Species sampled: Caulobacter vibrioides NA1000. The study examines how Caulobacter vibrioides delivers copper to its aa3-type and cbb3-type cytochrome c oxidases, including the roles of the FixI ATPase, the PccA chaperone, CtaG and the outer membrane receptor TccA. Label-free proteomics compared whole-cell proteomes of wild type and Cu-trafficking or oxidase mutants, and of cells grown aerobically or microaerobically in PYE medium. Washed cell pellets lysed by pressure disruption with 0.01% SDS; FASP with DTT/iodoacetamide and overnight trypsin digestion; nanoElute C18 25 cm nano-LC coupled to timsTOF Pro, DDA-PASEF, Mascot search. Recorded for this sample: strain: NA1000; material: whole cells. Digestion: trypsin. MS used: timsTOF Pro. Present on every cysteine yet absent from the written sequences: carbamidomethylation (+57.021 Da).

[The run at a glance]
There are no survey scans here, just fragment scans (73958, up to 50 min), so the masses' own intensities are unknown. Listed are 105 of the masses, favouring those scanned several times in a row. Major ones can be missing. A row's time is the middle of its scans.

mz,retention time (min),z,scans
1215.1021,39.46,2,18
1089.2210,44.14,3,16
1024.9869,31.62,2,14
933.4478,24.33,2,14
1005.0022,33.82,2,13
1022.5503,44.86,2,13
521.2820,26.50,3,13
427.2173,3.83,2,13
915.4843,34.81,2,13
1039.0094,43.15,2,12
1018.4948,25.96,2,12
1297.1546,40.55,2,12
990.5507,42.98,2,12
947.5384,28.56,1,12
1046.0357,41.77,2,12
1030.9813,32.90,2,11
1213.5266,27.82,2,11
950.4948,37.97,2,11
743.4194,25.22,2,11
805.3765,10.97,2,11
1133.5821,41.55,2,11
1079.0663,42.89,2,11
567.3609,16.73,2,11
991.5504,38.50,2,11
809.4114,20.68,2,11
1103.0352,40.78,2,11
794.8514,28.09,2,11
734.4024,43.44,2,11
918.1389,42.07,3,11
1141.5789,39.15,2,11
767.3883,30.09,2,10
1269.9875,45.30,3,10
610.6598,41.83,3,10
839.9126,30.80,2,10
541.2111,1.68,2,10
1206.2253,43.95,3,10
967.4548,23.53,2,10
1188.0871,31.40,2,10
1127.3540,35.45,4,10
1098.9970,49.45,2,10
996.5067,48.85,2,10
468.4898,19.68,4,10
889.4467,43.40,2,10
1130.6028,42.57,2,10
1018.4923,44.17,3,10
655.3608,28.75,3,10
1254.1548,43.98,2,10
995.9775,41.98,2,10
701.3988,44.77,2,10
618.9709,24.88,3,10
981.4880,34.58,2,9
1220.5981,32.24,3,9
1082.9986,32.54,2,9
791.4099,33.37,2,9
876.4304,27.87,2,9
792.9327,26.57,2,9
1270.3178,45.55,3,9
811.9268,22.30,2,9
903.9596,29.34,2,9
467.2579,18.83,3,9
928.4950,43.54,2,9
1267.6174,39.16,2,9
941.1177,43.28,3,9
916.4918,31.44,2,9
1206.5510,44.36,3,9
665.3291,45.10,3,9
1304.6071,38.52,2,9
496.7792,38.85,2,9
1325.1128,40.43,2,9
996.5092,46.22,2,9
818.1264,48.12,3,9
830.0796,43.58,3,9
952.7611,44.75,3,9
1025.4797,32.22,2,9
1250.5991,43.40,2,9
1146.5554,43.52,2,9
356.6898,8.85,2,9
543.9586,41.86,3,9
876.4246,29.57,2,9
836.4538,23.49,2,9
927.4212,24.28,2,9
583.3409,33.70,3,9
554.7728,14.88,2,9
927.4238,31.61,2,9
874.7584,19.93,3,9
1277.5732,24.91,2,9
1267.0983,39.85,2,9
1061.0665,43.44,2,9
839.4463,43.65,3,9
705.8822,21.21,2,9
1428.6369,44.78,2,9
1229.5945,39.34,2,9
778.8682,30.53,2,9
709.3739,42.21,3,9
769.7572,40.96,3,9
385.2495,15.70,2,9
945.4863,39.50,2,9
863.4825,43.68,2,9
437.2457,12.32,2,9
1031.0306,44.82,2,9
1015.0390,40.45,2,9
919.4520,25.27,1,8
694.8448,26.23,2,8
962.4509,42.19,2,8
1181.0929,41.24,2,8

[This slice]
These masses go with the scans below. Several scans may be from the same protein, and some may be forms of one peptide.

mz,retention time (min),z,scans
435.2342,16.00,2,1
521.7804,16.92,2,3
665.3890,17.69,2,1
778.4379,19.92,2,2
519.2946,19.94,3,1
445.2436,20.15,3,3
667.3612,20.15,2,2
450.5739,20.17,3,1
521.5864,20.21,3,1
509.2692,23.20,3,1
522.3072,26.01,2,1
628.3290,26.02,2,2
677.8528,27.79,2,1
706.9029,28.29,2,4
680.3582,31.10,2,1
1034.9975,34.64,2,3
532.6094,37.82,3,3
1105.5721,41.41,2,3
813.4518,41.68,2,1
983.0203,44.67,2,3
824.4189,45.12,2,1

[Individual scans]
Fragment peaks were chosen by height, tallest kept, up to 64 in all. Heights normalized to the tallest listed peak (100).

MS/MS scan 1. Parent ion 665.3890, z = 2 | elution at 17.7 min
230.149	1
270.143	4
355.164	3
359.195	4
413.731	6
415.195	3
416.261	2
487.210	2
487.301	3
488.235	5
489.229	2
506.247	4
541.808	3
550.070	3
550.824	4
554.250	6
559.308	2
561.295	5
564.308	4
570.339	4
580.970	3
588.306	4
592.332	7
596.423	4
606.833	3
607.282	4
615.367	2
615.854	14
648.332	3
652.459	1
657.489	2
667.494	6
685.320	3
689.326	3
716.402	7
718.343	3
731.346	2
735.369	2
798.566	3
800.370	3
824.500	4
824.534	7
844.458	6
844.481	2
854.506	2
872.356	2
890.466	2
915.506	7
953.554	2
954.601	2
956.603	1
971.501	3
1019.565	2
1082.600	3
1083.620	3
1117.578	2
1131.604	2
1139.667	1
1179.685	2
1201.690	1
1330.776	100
Candidate sequences:
* VLVKRVEEETK (high)
Source protein: Co-chaperonin GroES (groES, B8H164)
Peak assignments: y10(2+) (615.854), b10(2+) (592.332), b7 (824.534), y4-H2O (488.235), b5 (596.423), y3-H2O (359.195), y4 (506.247), b9(2+) (541.808), b9 (1082.600), y9(2+) (559.308), y7 (890.466), y2-H2O (230.149)

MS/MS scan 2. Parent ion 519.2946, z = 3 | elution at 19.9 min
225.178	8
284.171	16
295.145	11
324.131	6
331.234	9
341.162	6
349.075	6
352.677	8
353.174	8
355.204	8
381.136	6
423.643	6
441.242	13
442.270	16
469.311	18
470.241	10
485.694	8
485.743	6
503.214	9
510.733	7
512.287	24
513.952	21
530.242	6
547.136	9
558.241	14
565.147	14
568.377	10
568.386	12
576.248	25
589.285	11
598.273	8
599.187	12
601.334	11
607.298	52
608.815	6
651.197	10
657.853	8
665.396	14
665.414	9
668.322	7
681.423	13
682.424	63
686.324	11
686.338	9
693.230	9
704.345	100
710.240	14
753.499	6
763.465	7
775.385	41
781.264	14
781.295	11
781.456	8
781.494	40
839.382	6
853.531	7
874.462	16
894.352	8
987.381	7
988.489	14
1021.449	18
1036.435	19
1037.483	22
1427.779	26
Candidate sequences:
* KLVQVNVAPHDAHK (high)
Source protein: Myo-inositol catabolism protein IolD (iolD, A0A0H3C735)
Peak assignments: y6 (704.345), b6 (682.424), y5 (607.298), y7 (775.385), b7 (781.494), y13 (1427.779), b4 (469.311), y2 (284.171), y8 (874.462), internal PHDAH (558.241), b6-NH3 (665.396), y9 (988.489), b5 (568.386), y5-H2O (589.285), b11(2+) (601.334), y5-H2O(2+) (295.145), y4 (470.241), y6-H2O (686.338), y12(2+) (657.853), y6(2+) (352.677), y3 (355.204), a7 (753.499), internal HDA (324.131), y9-H2O(2+) (485.743)

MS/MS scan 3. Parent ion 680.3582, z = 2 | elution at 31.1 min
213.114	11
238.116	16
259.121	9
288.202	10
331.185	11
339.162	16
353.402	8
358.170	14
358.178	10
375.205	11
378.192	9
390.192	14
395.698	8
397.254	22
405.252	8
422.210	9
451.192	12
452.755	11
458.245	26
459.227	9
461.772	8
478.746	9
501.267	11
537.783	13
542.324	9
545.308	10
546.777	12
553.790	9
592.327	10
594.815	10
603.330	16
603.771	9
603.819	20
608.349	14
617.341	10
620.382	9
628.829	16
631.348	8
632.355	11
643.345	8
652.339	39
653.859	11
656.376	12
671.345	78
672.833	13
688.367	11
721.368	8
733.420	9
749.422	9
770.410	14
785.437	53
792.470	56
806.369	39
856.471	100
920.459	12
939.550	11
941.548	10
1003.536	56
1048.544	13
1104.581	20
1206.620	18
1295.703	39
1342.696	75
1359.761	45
Candidate sequences:
* GPTTFALM[Oxidation]QLHK (high)
Source protein: YceI/cytochrome b561 periplasmic protein (CCNA_03502, A0A0H3CF39)
Peak assignments: y7 (856.471), parent-H2O(2+) (671.345), y8 (1003.536), y7-CH4SO (792.470), y6 (785.437), y3 (397.254), y9 (1104.581), b3-H2O (238.116), b4-H2O (339.162), y10(2+) (603.330), y5-CH4SO (608.349), b7 (688.367), y10-NH3(2+) (594.815), internal PTTFAL (631.348), y11-NH3(2+) (643.345)

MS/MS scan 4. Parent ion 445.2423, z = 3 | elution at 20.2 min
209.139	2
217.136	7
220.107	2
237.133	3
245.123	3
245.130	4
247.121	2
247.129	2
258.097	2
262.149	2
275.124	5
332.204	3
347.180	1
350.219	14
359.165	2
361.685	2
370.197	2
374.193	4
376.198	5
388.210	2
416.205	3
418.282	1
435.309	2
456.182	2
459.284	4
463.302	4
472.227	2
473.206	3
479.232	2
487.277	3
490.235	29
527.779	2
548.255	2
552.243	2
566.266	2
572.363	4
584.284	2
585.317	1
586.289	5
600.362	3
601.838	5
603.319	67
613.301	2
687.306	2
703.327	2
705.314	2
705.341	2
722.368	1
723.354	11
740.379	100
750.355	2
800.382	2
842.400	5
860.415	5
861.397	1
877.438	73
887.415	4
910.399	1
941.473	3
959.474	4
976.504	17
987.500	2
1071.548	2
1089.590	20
Candidate sequences:
* MIIVHHLNNSR (high)
Source protein: glutathione transferase (CCNA_02936, A0A0H3CAC6)
Peak assignments: y6 (740.379), y7 (877.438), y5 (603.319), y4 (490.235), y9 (1089.590), y8 (976.504), internal IVH (350.219), y6-NH3 (723.354), a2 (217.136), internal HH (275.124), y3 (376.198), y10(2+) (601.838), y7-NH3 (860.415), y5-NH3 (586.289), internal VHH (374.193), y8-NH3 (959.474), b2 (245.130), internal IIVH (463.302), y2-NH3 (245.123), internal VH (237.133), y4-NH3 (473.206), internal IVHH (487.277), y6-H2O(2+) (361.685), y4-H2O (472.227), internal HH-CO (247.129), b9-H2O(2+) (527.779), y2 (262.149), internal HHL (388.210), internal VH-CO (209.139), y3-NH3 (359.165), internal HLNN (479.232), y6-H2O (722.368), y5-H2O (585.317)

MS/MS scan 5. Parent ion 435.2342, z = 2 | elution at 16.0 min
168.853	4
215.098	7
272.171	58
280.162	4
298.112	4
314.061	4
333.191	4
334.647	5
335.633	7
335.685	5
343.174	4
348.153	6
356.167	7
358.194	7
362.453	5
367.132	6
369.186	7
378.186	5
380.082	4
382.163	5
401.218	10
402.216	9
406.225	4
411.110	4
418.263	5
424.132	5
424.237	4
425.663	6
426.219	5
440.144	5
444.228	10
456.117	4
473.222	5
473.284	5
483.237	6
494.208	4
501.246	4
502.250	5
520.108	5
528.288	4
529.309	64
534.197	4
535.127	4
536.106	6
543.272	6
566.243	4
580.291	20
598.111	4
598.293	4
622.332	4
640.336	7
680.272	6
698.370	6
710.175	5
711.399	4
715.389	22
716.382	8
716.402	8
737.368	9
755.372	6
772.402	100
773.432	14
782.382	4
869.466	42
Candidate sequences:
* PGWKEPR (high)
Source protein: YceI/cytochrome b561 periplasmic protein (CCNA_03502, A0A0H3CF39)
Peak assignments: y6 (772.402), y4 (529.309), y2 (272.171), parent (869.466), y5 (715.389), b5-H2O (580.291), y3 (401.218), y5(2+) (358.194), y5-NH3 (698.370), y6-NH3 (755.372), internal GWKE (501.246), b5 (598.293)

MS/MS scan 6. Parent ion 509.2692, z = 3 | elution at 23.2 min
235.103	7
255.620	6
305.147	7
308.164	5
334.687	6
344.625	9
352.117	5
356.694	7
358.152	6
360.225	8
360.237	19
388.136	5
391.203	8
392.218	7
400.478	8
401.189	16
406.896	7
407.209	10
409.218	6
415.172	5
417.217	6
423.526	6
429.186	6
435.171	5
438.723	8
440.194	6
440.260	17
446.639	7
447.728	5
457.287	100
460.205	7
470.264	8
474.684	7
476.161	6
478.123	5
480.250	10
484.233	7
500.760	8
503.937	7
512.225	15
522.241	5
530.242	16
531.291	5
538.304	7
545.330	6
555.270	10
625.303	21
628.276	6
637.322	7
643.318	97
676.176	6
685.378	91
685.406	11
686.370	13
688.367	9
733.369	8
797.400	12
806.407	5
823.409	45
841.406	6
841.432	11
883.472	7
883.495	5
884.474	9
Candidate sequences:
* AYGHTIPTPMPGKR (fairly high)
Source protein: Succinic semialdehyde dehydrogenase (CCNA_03242, A0A0H3CEE2)
Peak assignments: y4 (457.287), b6 (643.318), y6 (685.378), b8-H2O (823.409), b6-H2O (625.303), y3 (360.237), y4-NH3 (440.260), b5 (530.242), a4 (401.189), b5-H2O (512.225), b8 (841.432), y8 (883.472), b4 (429.186), internal YGH (358.152), internal GHTI (409.218), y6-NH3(2+) (334.687)

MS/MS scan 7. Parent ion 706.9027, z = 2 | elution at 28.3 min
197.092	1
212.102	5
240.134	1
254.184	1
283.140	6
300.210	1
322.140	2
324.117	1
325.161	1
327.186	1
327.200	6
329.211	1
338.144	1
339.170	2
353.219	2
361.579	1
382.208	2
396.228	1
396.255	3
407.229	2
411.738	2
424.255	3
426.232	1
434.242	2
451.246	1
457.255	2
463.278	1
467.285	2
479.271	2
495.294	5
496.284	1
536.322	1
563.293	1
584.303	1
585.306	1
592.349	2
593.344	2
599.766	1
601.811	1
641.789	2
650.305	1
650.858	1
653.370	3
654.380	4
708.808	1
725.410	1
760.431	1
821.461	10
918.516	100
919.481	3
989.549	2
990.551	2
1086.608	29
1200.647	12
Candidate sequences:
* LVNPAPPAPVGQPR (high)
Source protein: YceI/cytochrome b561 periplasmic protein (CCNA_03502, A0A0H3CF39)
Peak assignments: y9 (918.516), y11 (1086.608), y12 (1200.647), y8 (821.461), b3 (327.200), internal NPA (283.140), internal NP (212.102), b5 (495.294), b4 (424.255), y6 (653.370), b4-NH3 (407.229), y10 13C (990.551), y10 (989.549), internal PAPPA (434.242), b6 (592.349), y4 (457.255), internal VNPA (382.208), y9-NH3(2+) (451.246), b8 (760.431)

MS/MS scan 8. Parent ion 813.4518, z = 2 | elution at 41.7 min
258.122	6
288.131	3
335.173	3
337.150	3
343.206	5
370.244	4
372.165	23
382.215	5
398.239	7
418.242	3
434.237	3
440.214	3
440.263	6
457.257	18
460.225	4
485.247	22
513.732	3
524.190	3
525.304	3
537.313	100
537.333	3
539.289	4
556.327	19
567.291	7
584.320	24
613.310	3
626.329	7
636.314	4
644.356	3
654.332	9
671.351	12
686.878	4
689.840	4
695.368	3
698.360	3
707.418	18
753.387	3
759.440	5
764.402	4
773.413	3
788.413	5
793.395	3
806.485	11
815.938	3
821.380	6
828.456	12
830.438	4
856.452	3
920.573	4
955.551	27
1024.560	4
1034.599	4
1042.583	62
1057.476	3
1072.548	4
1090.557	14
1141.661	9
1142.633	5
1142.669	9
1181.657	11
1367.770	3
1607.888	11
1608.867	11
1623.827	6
Candidate sequences:
* WANLVSPVSGVVLER (fairly high)
Source protein: Periplasmic multidrug efflux lipoprotein (CCNA_03218, A0A0H3CCK1)
Peak assignments: y10 (1042.583), y9 (955.551), b5 (584.320), b3 (372.165), b4 (485.247), a4 (457.257), b6 (671.351), b6-NH3 (654.332), y11 (1141.661), y11 13C (1142.669), b5-NH3 (567.291), internal ANLV (398.239), b2 (258.122), y7 (759.440), y10-H2O (1024.560)
Apparently also in the isolation window: M[Oxidation]LGQFDLVGIPPAPR (2+, m/z 813.93): y3 (343.206), y4 (440.263), y5 (537.313), y7 (707.418), y8 (806.485), b7 (821.380), y10 (1034.599), b10 (1090.557), y11 (1181.657)

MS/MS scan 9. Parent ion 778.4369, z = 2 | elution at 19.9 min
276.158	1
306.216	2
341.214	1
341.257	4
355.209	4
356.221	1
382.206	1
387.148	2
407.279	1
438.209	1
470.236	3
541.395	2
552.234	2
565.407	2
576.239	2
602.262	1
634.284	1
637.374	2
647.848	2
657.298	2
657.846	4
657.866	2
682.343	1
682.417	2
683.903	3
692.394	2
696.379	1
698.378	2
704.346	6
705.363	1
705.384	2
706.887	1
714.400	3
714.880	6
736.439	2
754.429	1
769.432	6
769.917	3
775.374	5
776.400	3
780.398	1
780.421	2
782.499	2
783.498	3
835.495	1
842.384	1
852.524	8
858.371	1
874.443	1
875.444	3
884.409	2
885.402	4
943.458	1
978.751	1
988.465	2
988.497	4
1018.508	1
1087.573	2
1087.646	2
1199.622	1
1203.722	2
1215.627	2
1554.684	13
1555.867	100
Same neutral mass as scan 2, in a different charge state and at about the same time. The peaks in common include scan 2's b6, y3, y4, y6, y7, y8, y9 and y12(2+).
Candidate sequences:
* KLVQVNVAPHDAHK (high)
Source protein: Myo-inositol catabolism protein IolD (iolD, A0A0H3C735)
Peak assignments: parent (1555.867), b8 (852.524), y6 (704.346), parent-H2O(2+) (769.432), y7 (775.374), y3 (355.209), y9 (988.497), b3 (341.257), y12(2+) (657.846), parent-NH3(2+) (769.917), y13(2+) (714.400), y4 (470.236), b13(2+) (705.384), y10 (1087.573), b6 (682.417), y11 (1215.627), b13-H2O(2+) (696.379), internal NVAP (382.206), b8-NH3 (835.495), y8 (874.443)

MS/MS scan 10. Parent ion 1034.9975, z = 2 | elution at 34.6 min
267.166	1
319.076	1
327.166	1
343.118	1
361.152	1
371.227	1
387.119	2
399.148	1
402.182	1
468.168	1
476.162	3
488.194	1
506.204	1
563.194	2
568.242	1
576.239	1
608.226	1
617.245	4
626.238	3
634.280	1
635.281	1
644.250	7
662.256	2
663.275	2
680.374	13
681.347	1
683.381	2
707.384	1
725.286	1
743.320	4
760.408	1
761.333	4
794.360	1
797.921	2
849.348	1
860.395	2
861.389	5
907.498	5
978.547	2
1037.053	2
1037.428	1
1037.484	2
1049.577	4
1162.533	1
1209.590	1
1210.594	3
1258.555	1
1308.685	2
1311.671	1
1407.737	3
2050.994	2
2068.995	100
Candidate sequences:
* ASSDDSVVVCAAGGLPGELHK (fairly high)
Source protein: Myo-inositol catabolism protein IolD (iolD, A0A0H3C735)
Peak assignments: parent (2068.995), y6 (680.374), b7-H2O (644.250), y9 (907.498), b8 (761.333), y11 (1049.577), b8-H2O (743.320), b5 (476.162), y14 (1407.737), b7 (662.256), b9 (860.395), y10 (978.547), y13 (1308.685), b6 (563.194), b14-H2O (1258.555), internal VCAA (402.182), b4-H2O (343.118), y12 (1209.590)

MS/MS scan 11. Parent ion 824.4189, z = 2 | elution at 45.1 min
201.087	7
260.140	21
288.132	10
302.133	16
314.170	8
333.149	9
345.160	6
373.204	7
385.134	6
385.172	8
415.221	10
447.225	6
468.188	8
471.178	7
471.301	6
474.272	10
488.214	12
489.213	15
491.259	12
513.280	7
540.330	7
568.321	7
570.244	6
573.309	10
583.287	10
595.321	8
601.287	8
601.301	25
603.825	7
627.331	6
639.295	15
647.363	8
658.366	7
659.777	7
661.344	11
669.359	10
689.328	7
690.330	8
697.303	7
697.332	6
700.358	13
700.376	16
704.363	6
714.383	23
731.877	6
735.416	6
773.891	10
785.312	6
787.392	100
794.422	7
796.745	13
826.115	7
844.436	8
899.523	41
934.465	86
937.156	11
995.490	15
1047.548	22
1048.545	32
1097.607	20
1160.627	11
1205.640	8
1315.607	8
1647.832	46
Candidate sequences:
* WTAEILFSPEALDR (high)
Source protein: YceI/cytochrome b561 periplasmic protein (CCNA_03502, A0A0H3CF39)
Peak assignments: y7 (787.392), y8 (934.465), parent (1647.832), b5 (601.301), b6 (714.383), y9 (1047.548), a2 (260.140), internal TAE (302.133), y6 (700.358), b4 (488.214), y10 (1160.627), b2 (288.132), y4 (474.272), internal TAEI (415.221), b5-H2O (583.287), internal SPEA (385.172), internal AEI (314.170)

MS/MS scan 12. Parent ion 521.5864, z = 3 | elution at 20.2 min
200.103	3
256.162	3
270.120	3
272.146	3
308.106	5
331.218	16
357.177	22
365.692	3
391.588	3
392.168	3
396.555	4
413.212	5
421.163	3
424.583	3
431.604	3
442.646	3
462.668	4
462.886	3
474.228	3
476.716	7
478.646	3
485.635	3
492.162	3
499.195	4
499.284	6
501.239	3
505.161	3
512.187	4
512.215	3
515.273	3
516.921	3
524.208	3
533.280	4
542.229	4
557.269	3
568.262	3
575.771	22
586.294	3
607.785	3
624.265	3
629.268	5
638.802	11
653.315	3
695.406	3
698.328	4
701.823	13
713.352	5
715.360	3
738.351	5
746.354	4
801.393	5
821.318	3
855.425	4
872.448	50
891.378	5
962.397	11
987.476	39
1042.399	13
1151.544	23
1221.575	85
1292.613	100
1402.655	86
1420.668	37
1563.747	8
Candidate sequences:
* AAQAAYDAAHFDRR (high)
Source protein: Periplasmic multidrug efflux lipoprotein (CCNA_03218, A0A0H3CCK1)
Peak assignments: y11 (1292.613), y12-H2O (1402.655), y10 (1221.575), y7 (872.448), y8 (987.476), y12 (1420.668), y9(2+) (575.771), y5-NH3(2+) (357.177), y2 (331.218), y12-H2O(2+) (701.823), b10-H2O(2+) (476.716), y5-NH3 (713.352), b5 (413.212), y13(2+) (746.354), y7-NH3 (855.425), y12(3+) (474.228), internal AQ (200.103), y5(2+) (365.692)

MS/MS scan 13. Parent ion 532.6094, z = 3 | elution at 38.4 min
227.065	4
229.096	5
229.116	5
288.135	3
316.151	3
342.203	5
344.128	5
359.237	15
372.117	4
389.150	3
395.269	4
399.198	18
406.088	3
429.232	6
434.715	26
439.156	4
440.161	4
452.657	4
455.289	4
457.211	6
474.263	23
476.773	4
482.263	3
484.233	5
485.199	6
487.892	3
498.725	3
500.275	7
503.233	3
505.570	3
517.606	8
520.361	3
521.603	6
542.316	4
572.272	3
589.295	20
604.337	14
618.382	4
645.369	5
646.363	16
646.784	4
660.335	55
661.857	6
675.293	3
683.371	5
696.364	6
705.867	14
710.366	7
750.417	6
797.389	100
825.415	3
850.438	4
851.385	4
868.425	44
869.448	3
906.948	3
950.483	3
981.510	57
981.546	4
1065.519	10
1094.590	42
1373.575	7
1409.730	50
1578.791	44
Candidate sequences:
* WSDLILAHADDLAR (high)
Source protein: Succinic semialdehyde dehydrogenase (CCNA_03242, A0A0H3CEE2)
Peak assignments: y7 (797.389), y9 (981.510), y6 (660.335), y13 (1409.730), y8 (868.425), y10 (1094.590), y8(2+) (434.715), y4 (474.263), y5 (589.295), y7(2+) (399.198), y3 (359.237), y11(2+) (604.337), internal SDLI (429.232), y13-H2O(2+) (696.364), y12(2+) (661.857), internal DLI (342.203), internal DL (229.116), y8-NH3 (851.385), internal HADD (439.156), internal SDL (316.151), y5-NH3 (572.272), b3 (389.150)

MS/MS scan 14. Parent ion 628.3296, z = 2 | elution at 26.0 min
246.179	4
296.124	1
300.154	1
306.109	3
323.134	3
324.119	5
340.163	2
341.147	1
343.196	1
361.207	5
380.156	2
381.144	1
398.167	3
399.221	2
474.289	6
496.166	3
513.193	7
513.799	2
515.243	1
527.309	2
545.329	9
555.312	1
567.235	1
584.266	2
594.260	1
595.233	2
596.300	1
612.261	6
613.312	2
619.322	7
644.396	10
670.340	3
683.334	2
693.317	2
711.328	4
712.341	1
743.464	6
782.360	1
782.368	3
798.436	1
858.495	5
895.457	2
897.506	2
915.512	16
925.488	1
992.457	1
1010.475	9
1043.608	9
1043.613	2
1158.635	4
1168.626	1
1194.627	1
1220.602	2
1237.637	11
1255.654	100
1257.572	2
Candidate sequences:
* N[Ammonia-loss]DKGDVVALDVK (fairly high)
Source protein: Co-chaperonin GroES (groES, B8H164)
Peak assignments: parent (1255.654), y9 (915.512), y6 (644.396), b10 (1010.475), y5 (545.329), y10 (1043.608), b5 (513.193), parent-H2O(2+) (619.322), b6 (612.261), y4 (474.289), y7 (743.464), y3 (361.207), y8 (858.495), b3-NH3 (324.119), y11 (1158.635), b7 (711.328), y2 (246.179), b8 (782.368), b3-H2O (323.134), b5-NH3 (496.166), b4 (398.167), a6 (584.266), y9-H2O (897.506), b6-NH3 (595.233), b4-H2O (380.156), internal VALD (399.221), b7-H2O (693.317), a7 (683.334), y10-NH3(2+) (513.799), b9 (895.457), internal ALD (300.154), b3 (341.147), b4-NH3 (381.144), y3-H2O (343.196)

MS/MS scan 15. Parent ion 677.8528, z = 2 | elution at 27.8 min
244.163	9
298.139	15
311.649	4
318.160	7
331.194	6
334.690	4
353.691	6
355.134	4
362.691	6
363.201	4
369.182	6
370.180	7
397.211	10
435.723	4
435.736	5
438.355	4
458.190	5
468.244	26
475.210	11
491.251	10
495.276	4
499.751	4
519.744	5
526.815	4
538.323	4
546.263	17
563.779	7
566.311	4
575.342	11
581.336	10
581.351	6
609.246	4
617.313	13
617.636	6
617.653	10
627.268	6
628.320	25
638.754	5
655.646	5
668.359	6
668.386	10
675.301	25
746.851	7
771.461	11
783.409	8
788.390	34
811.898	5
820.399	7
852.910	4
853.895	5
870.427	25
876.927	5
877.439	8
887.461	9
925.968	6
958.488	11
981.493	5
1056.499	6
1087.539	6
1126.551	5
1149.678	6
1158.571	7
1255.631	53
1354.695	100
Candidate sequences:
* VPAEAVLEAN[Deamidated]GQR (medium)
* VPAEAVLEANGQ[Deamidated]R (very low)
Positional isomers that this scan does not fully resolve.
Source protein: Periplasmic multidrug efflux lipoprotein (CCNA_03218, A0A0H3CCK1)
Peak assignments (top candidate): parent (1354.695), y12 (1255.631), y7 (788.390), b5 (468.244), y8-NH3 (870.427), y12(2+) (628.320), y6 (675.301), y5 (546.263), internal PAE (298.139), y9 (958.488), b4 (397.211), y8 (887.461), y11 (1158.571), y10 (1087.539), y8-NH3(2+) (435.723)

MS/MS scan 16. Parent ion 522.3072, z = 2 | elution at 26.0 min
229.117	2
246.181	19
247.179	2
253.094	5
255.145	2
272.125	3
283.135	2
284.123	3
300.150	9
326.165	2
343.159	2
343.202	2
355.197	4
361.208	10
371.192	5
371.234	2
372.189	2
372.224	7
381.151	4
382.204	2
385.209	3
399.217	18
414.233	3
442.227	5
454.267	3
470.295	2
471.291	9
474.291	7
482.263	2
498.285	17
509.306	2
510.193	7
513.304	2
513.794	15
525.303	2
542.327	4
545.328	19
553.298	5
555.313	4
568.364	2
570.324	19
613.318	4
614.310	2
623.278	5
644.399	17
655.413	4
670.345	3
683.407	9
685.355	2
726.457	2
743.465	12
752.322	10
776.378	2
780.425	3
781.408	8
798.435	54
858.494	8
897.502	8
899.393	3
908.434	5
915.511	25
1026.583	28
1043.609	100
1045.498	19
Compared with scan 14, the neutral mass is about 212.04 Da lighter. Shared peaks include scan 14's y2, y3, y4, y5, y6, y7, y8 and y9. Shifted by that mass: that scan's b8 to 570.324 (b6 here), b9 to 683.407 (b7 here), b10 to 798.435 (b8 here).
Candidate sequences:
* KGDVVALDVK (high)
Source protein: Co-chaperonin GroES (groES, B8H164)
Peak assignments: parent (1043.609), b8 (798.435), y9 (915.511), y2 (246.181), b6 (570.324), y5 (545.328), y6 (644.399), parent-NH3(2+) (513.794), y7 (743.465), y3 (361.208), b7 (683.407), b8-NH3 (781.408), b9 (897.502), y8 (858.494), y4 (474.291), b6-NH3 (553.298), internal GDVV (371.192), a7 (655.413), a6 (542.327), b8-H2O (780.425), internal GDV (272.125), b3-NH3 (284.123), internal DVVA (385.209), parent-H2O(2+) (513.304), y3-H2O (343.202), b4-H2O (382.204), b5-NH3 (482.263), internal LD (229.117)

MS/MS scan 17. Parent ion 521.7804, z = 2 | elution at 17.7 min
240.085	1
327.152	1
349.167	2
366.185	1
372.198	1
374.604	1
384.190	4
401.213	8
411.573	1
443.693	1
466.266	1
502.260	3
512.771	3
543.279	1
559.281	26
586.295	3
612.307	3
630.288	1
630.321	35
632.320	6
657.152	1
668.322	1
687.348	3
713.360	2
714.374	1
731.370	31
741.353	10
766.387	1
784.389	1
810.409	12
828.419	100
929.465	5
Candidate sequences:
* LTPTAGTPER (high)
Source protein: glutathione transferase (CCNA_02936, A0A0H3CAC6)
Peak assignments: y8 (828.419), y6 (630.321), y7 (731.370), y5 (559.281), y8-H2O (810.409), y3 (401.213), y9 (929.465), y3-NH3 (384.190), y4 (502.260), parent-H2O(2+) (512.771), y6-H2O (612.307), y7-H2O (713.360), y7(2+) (366.185), b5-H2O (466.266)

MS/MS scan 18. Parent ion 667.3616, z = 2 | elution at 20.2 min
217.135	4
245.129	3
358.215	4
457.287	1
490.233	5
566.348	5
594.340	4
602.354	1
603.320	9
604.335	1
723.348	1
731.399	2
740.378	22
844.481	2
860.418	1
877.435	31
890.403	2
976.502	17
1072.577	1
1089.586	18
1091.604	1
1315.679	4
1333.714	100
Same neutral mass as scan 4, at another charge and at about the same time. Shared peaks include that scan's b2, y4, y5, y6, y7, y8 and y9.
Candidate sequences:
* MIIVHHLNNSR (high)
Source protein: glutathione transferase (CCNA_02936, A0A0H3CAC6)
Peak assignments: parent (1333.714), y7 (877.435), y6 (740.378), y9 (1089.586), y8 (976.502), y5 (603.320), y4 (490.233), a5 (566.348), b3 (358.215), a2 (217.135), b5 (594.340), b2 (245.129), b6 (731.399), b7 (844.481), y7-NH3 (860.418), b9 (1072.577), b4 (457.287), y6-NH3 (723.348)

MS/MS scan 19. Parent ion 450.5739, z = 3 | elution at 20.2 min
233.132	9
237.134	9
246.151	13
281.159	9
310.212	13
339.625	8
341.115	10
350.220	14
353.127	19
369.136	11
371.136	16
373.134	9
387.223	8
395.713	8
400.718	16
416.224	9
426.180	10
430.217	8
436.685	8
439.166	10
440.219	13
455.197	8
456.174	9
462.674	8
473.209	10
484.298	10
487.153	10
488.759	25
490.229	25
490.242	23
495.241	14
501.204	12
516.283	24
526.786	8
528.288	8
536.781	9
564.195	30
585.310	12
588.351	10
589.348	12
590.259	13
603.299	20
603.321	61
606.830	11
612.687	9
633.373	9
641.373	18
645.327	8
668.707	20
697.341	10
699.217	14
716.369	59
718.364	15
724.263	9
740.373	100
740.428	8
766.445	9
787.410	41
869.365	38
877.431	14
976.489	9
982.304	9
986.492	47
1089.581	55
Against scan 18, the neutral mass is about 15.99 Da heavier. Recurring here: scan 18's y4, y5, y6, y7, y8 and y9.
Candidate sequences:
* M[Oxidation]IIVHHLNNSR (high)
Source protein: glutathione transferase (CCNA_02936, A0A0H3CAC6)
Peak assignments: y6 (740.373), y5 (603.321), y9 (1089.581), y8(2+) (488.759), y4 (490.242), y7 (877.431), b3-CH4SO (310.212), y5-H2O (585.310), y4-NH3 (473.209), y8 (976.489), y9-NH3(2+) (536.781), a2 (233.132), y7-H2O(2+) (430.217)

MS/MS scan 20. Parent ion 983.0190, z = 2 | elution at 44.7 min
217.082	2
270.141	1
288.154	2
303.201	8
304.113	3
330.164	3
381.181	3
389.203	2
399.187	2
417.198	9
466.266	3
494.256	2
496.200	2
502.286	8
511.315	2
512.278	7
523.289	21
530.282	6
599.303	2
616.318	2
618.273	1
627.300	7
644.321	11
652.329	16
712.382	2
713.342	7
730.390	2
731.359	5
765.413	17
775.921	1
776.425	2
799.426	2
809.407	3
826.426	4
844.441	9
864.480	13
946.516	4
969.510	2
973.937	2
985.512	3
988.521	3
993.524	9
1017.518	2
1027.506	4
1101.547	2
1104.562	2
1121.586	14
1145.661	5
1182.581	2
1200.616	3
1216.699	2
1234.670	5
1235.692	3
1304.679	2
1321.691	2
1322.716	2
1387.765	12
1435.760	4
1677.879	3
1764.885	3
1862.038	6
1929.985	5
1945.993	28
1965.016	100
Candidate sequences:
* LSSELNSLQEVLEGYKR (high)
Peak assignments: parent (1965.016), y4 (523.289), y6 (765.413), y5 (652.329), y9 (1121.586), y7 (864.480), b6 (644.321), b4 (417.198), y8 (993.524), b8 (844.441), a5 (502.286), b7-H2O (713.342), b6-NH3 (627.300), b5-H2O (512.278), b5 (530.282), y10 (1234.670), b7 (731.359), b8-H2O (826.426), y12 (1435.760), y14 (1677.879), internal SEL (330.164), b11 (1200.616), y15 (1764.885), y3 (466.266), internal SSE (304.113), y9-NH3 (1104.562), b11-H2O (1182.581), b4-H2O (399.187), a4 (389.203), internal SE (217.082), y11 (1321.691), b10 (1101.547), y11-NH3 (1304.679), b3 (288.154), b3-H2O (270.141)

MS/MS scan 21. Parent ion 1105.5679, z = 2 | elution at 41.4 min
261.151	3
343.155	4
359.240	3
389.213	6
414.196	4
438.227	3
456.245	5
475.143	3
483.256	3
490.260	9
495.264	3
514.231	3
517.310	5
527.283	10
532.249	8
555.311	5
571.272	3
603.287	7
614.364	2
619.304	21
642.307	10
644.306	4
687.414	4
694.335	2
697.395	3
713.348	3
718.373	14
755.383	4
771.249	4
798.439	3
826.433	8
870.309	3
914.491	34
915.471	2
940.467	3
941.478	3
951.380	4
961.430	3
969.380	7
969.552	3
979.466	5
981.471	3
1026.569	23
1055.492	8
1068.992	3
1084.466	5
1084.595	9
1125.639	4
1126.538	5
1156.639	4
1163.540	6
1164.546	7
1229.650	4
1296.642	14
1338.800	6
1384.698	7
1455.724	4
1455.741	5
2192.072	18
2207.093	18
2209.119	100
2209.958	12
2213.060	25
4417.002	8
Candidate sequences:
* AEAALADLANDAGLPVVETQGGK (high)
Source protein: Myo-inositol catabolism protein IolD (iolD, A0A0H3C735)
Peak assignments: y9 (914.491), y6 (619.304), y7 (718.373), b14 (1296.642), b6 (527.283), b7 (642.307), y5 (490.260), y11 (1084.595), b9 (826.433), b11 (1055.492), y14 (1384.698), y4 (389.213), b5 (456.245), b12 (1126.538), y15 (1455.741), b4 (343.155), b8 (755.383), internal DLAN (414.196), b5-H2O (438.227), y3 (261.151), b10 13C (941.478), b10 (940.467)

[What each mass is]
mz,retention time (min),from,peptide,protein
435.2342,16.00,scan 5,PGWKEPR,YceI/cytochrome b561 periplasmic protein (A0A0H3CF39)
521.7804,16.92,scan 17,LTPTAGTPER,glutathione transferase (A0A0H3CAC6)
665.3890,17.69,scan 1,VLVKRVEEETK,groES
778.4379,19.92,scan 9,KLVQVNVAPHDAHK,iolD
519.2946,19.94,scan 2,KLVQVNVAPHDAHK,iolD
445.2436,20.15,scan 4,MIIVHHLNNSR,glutathione transferase (A0A0H3CAC6)
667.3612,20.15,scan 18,MIIVHHLNNSR,glutathione transferase (A0A0H3CAC6)
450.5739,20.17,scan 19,M[Oxidation]IIVHHLNNSR,glutathione transferase (A0A0H3CAC6)
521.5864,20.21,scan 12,AAQAAYDAAHFDRR,Periplasmic multidrug efflux lipoprotein (A0A0H3CCK1)
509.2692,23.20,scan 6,AYGHTIPTPMPGKR,Succinic semialdehyde dehydrogenase (A0A0H3CEE2)
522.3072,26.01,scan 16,KGDVVALDVK,groES
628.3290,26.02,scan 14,N[Ammonia-loss]DKGDVVALDVK,groES
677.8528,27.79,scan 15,VPAEAVLEAN[Deamidated]GQR (site uncertain),Periplasmic multidrug efflux lipoprotein (A0A0H3CCK1)
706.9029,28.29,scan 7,LVNPAPPAPVGQPR,YceI/cytochrome b561 periplasmic protein (A0A0H3CF39)
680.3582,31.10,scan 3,GPTTFALM[Oxidation]QLHK,YceI/cytochrome b561 periplasmic protein (A0A0H3CF39)
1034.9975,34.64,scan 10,ASSDDSVVVCAAGGLPGELHK,iolD
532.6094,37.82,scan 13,WSDLILAHADDLAR,Succinic semialdehyde dehydrogenase (A0A0H3CEE2)
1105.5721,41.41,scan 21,AEAALADLANDAGLPVVETQGGK,iolD
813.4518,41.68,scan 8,WANLVSPVSGVVLER,Periplasmic multidrug efflux lipoprotein (A0A0H3CCK1)
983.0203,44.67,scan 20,LSSELNSLQEVLEGYKR,-
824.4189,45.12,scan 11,WTAEILFSPEALDR,YceI/cytochrome b561 periplasmic protein (A0A0H3CF39)

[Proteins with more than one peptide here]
- Scans 1, 14 and 16: 3 peptides of Co-chaperonin GroES (groES, B8H164). These scans cover residues 10-20 and 49-60 of its 96 residues.
- Scans 2, 9, 10 and 21: 3 peptides of Myo-inositol catabolism protein IolD (iolD, A0A0H3C735). These scans cover residues 245-267, 323-336 and 405-425 of its 614 residues.
- Scans 3, 5, 7 and 11: 4 peptides of YceI/cytochrome b561 periplasmic protein (CCNA_03502, A0A0H3CF39). These scans cover residues 39-50, 68-81, 190-196 and 293-306 of its 427 residues.
- Scans 4, 17, 18 and 19: 2 peptides of glutathione transferase (CCNA_02936, A0A0H3CAC6). These scans cover residues 1-11 and 82-91 of its 220 residues.
- Scans 6 and 13: 2 peptides of Succinic semialdehyde dehydrogenase (CCNA_03242, A0A0H3CEE2). These scans cover residues 78-91 and 125-138 of its 485 residues.
- Scans 8, 12 and 15: 3 peptides of Periplasmic multidrug efflux lipoprotein (CCNA_03218, A0A0H3CCK1). These scans cover residues 145-173 and 285-297 of its 358 residues.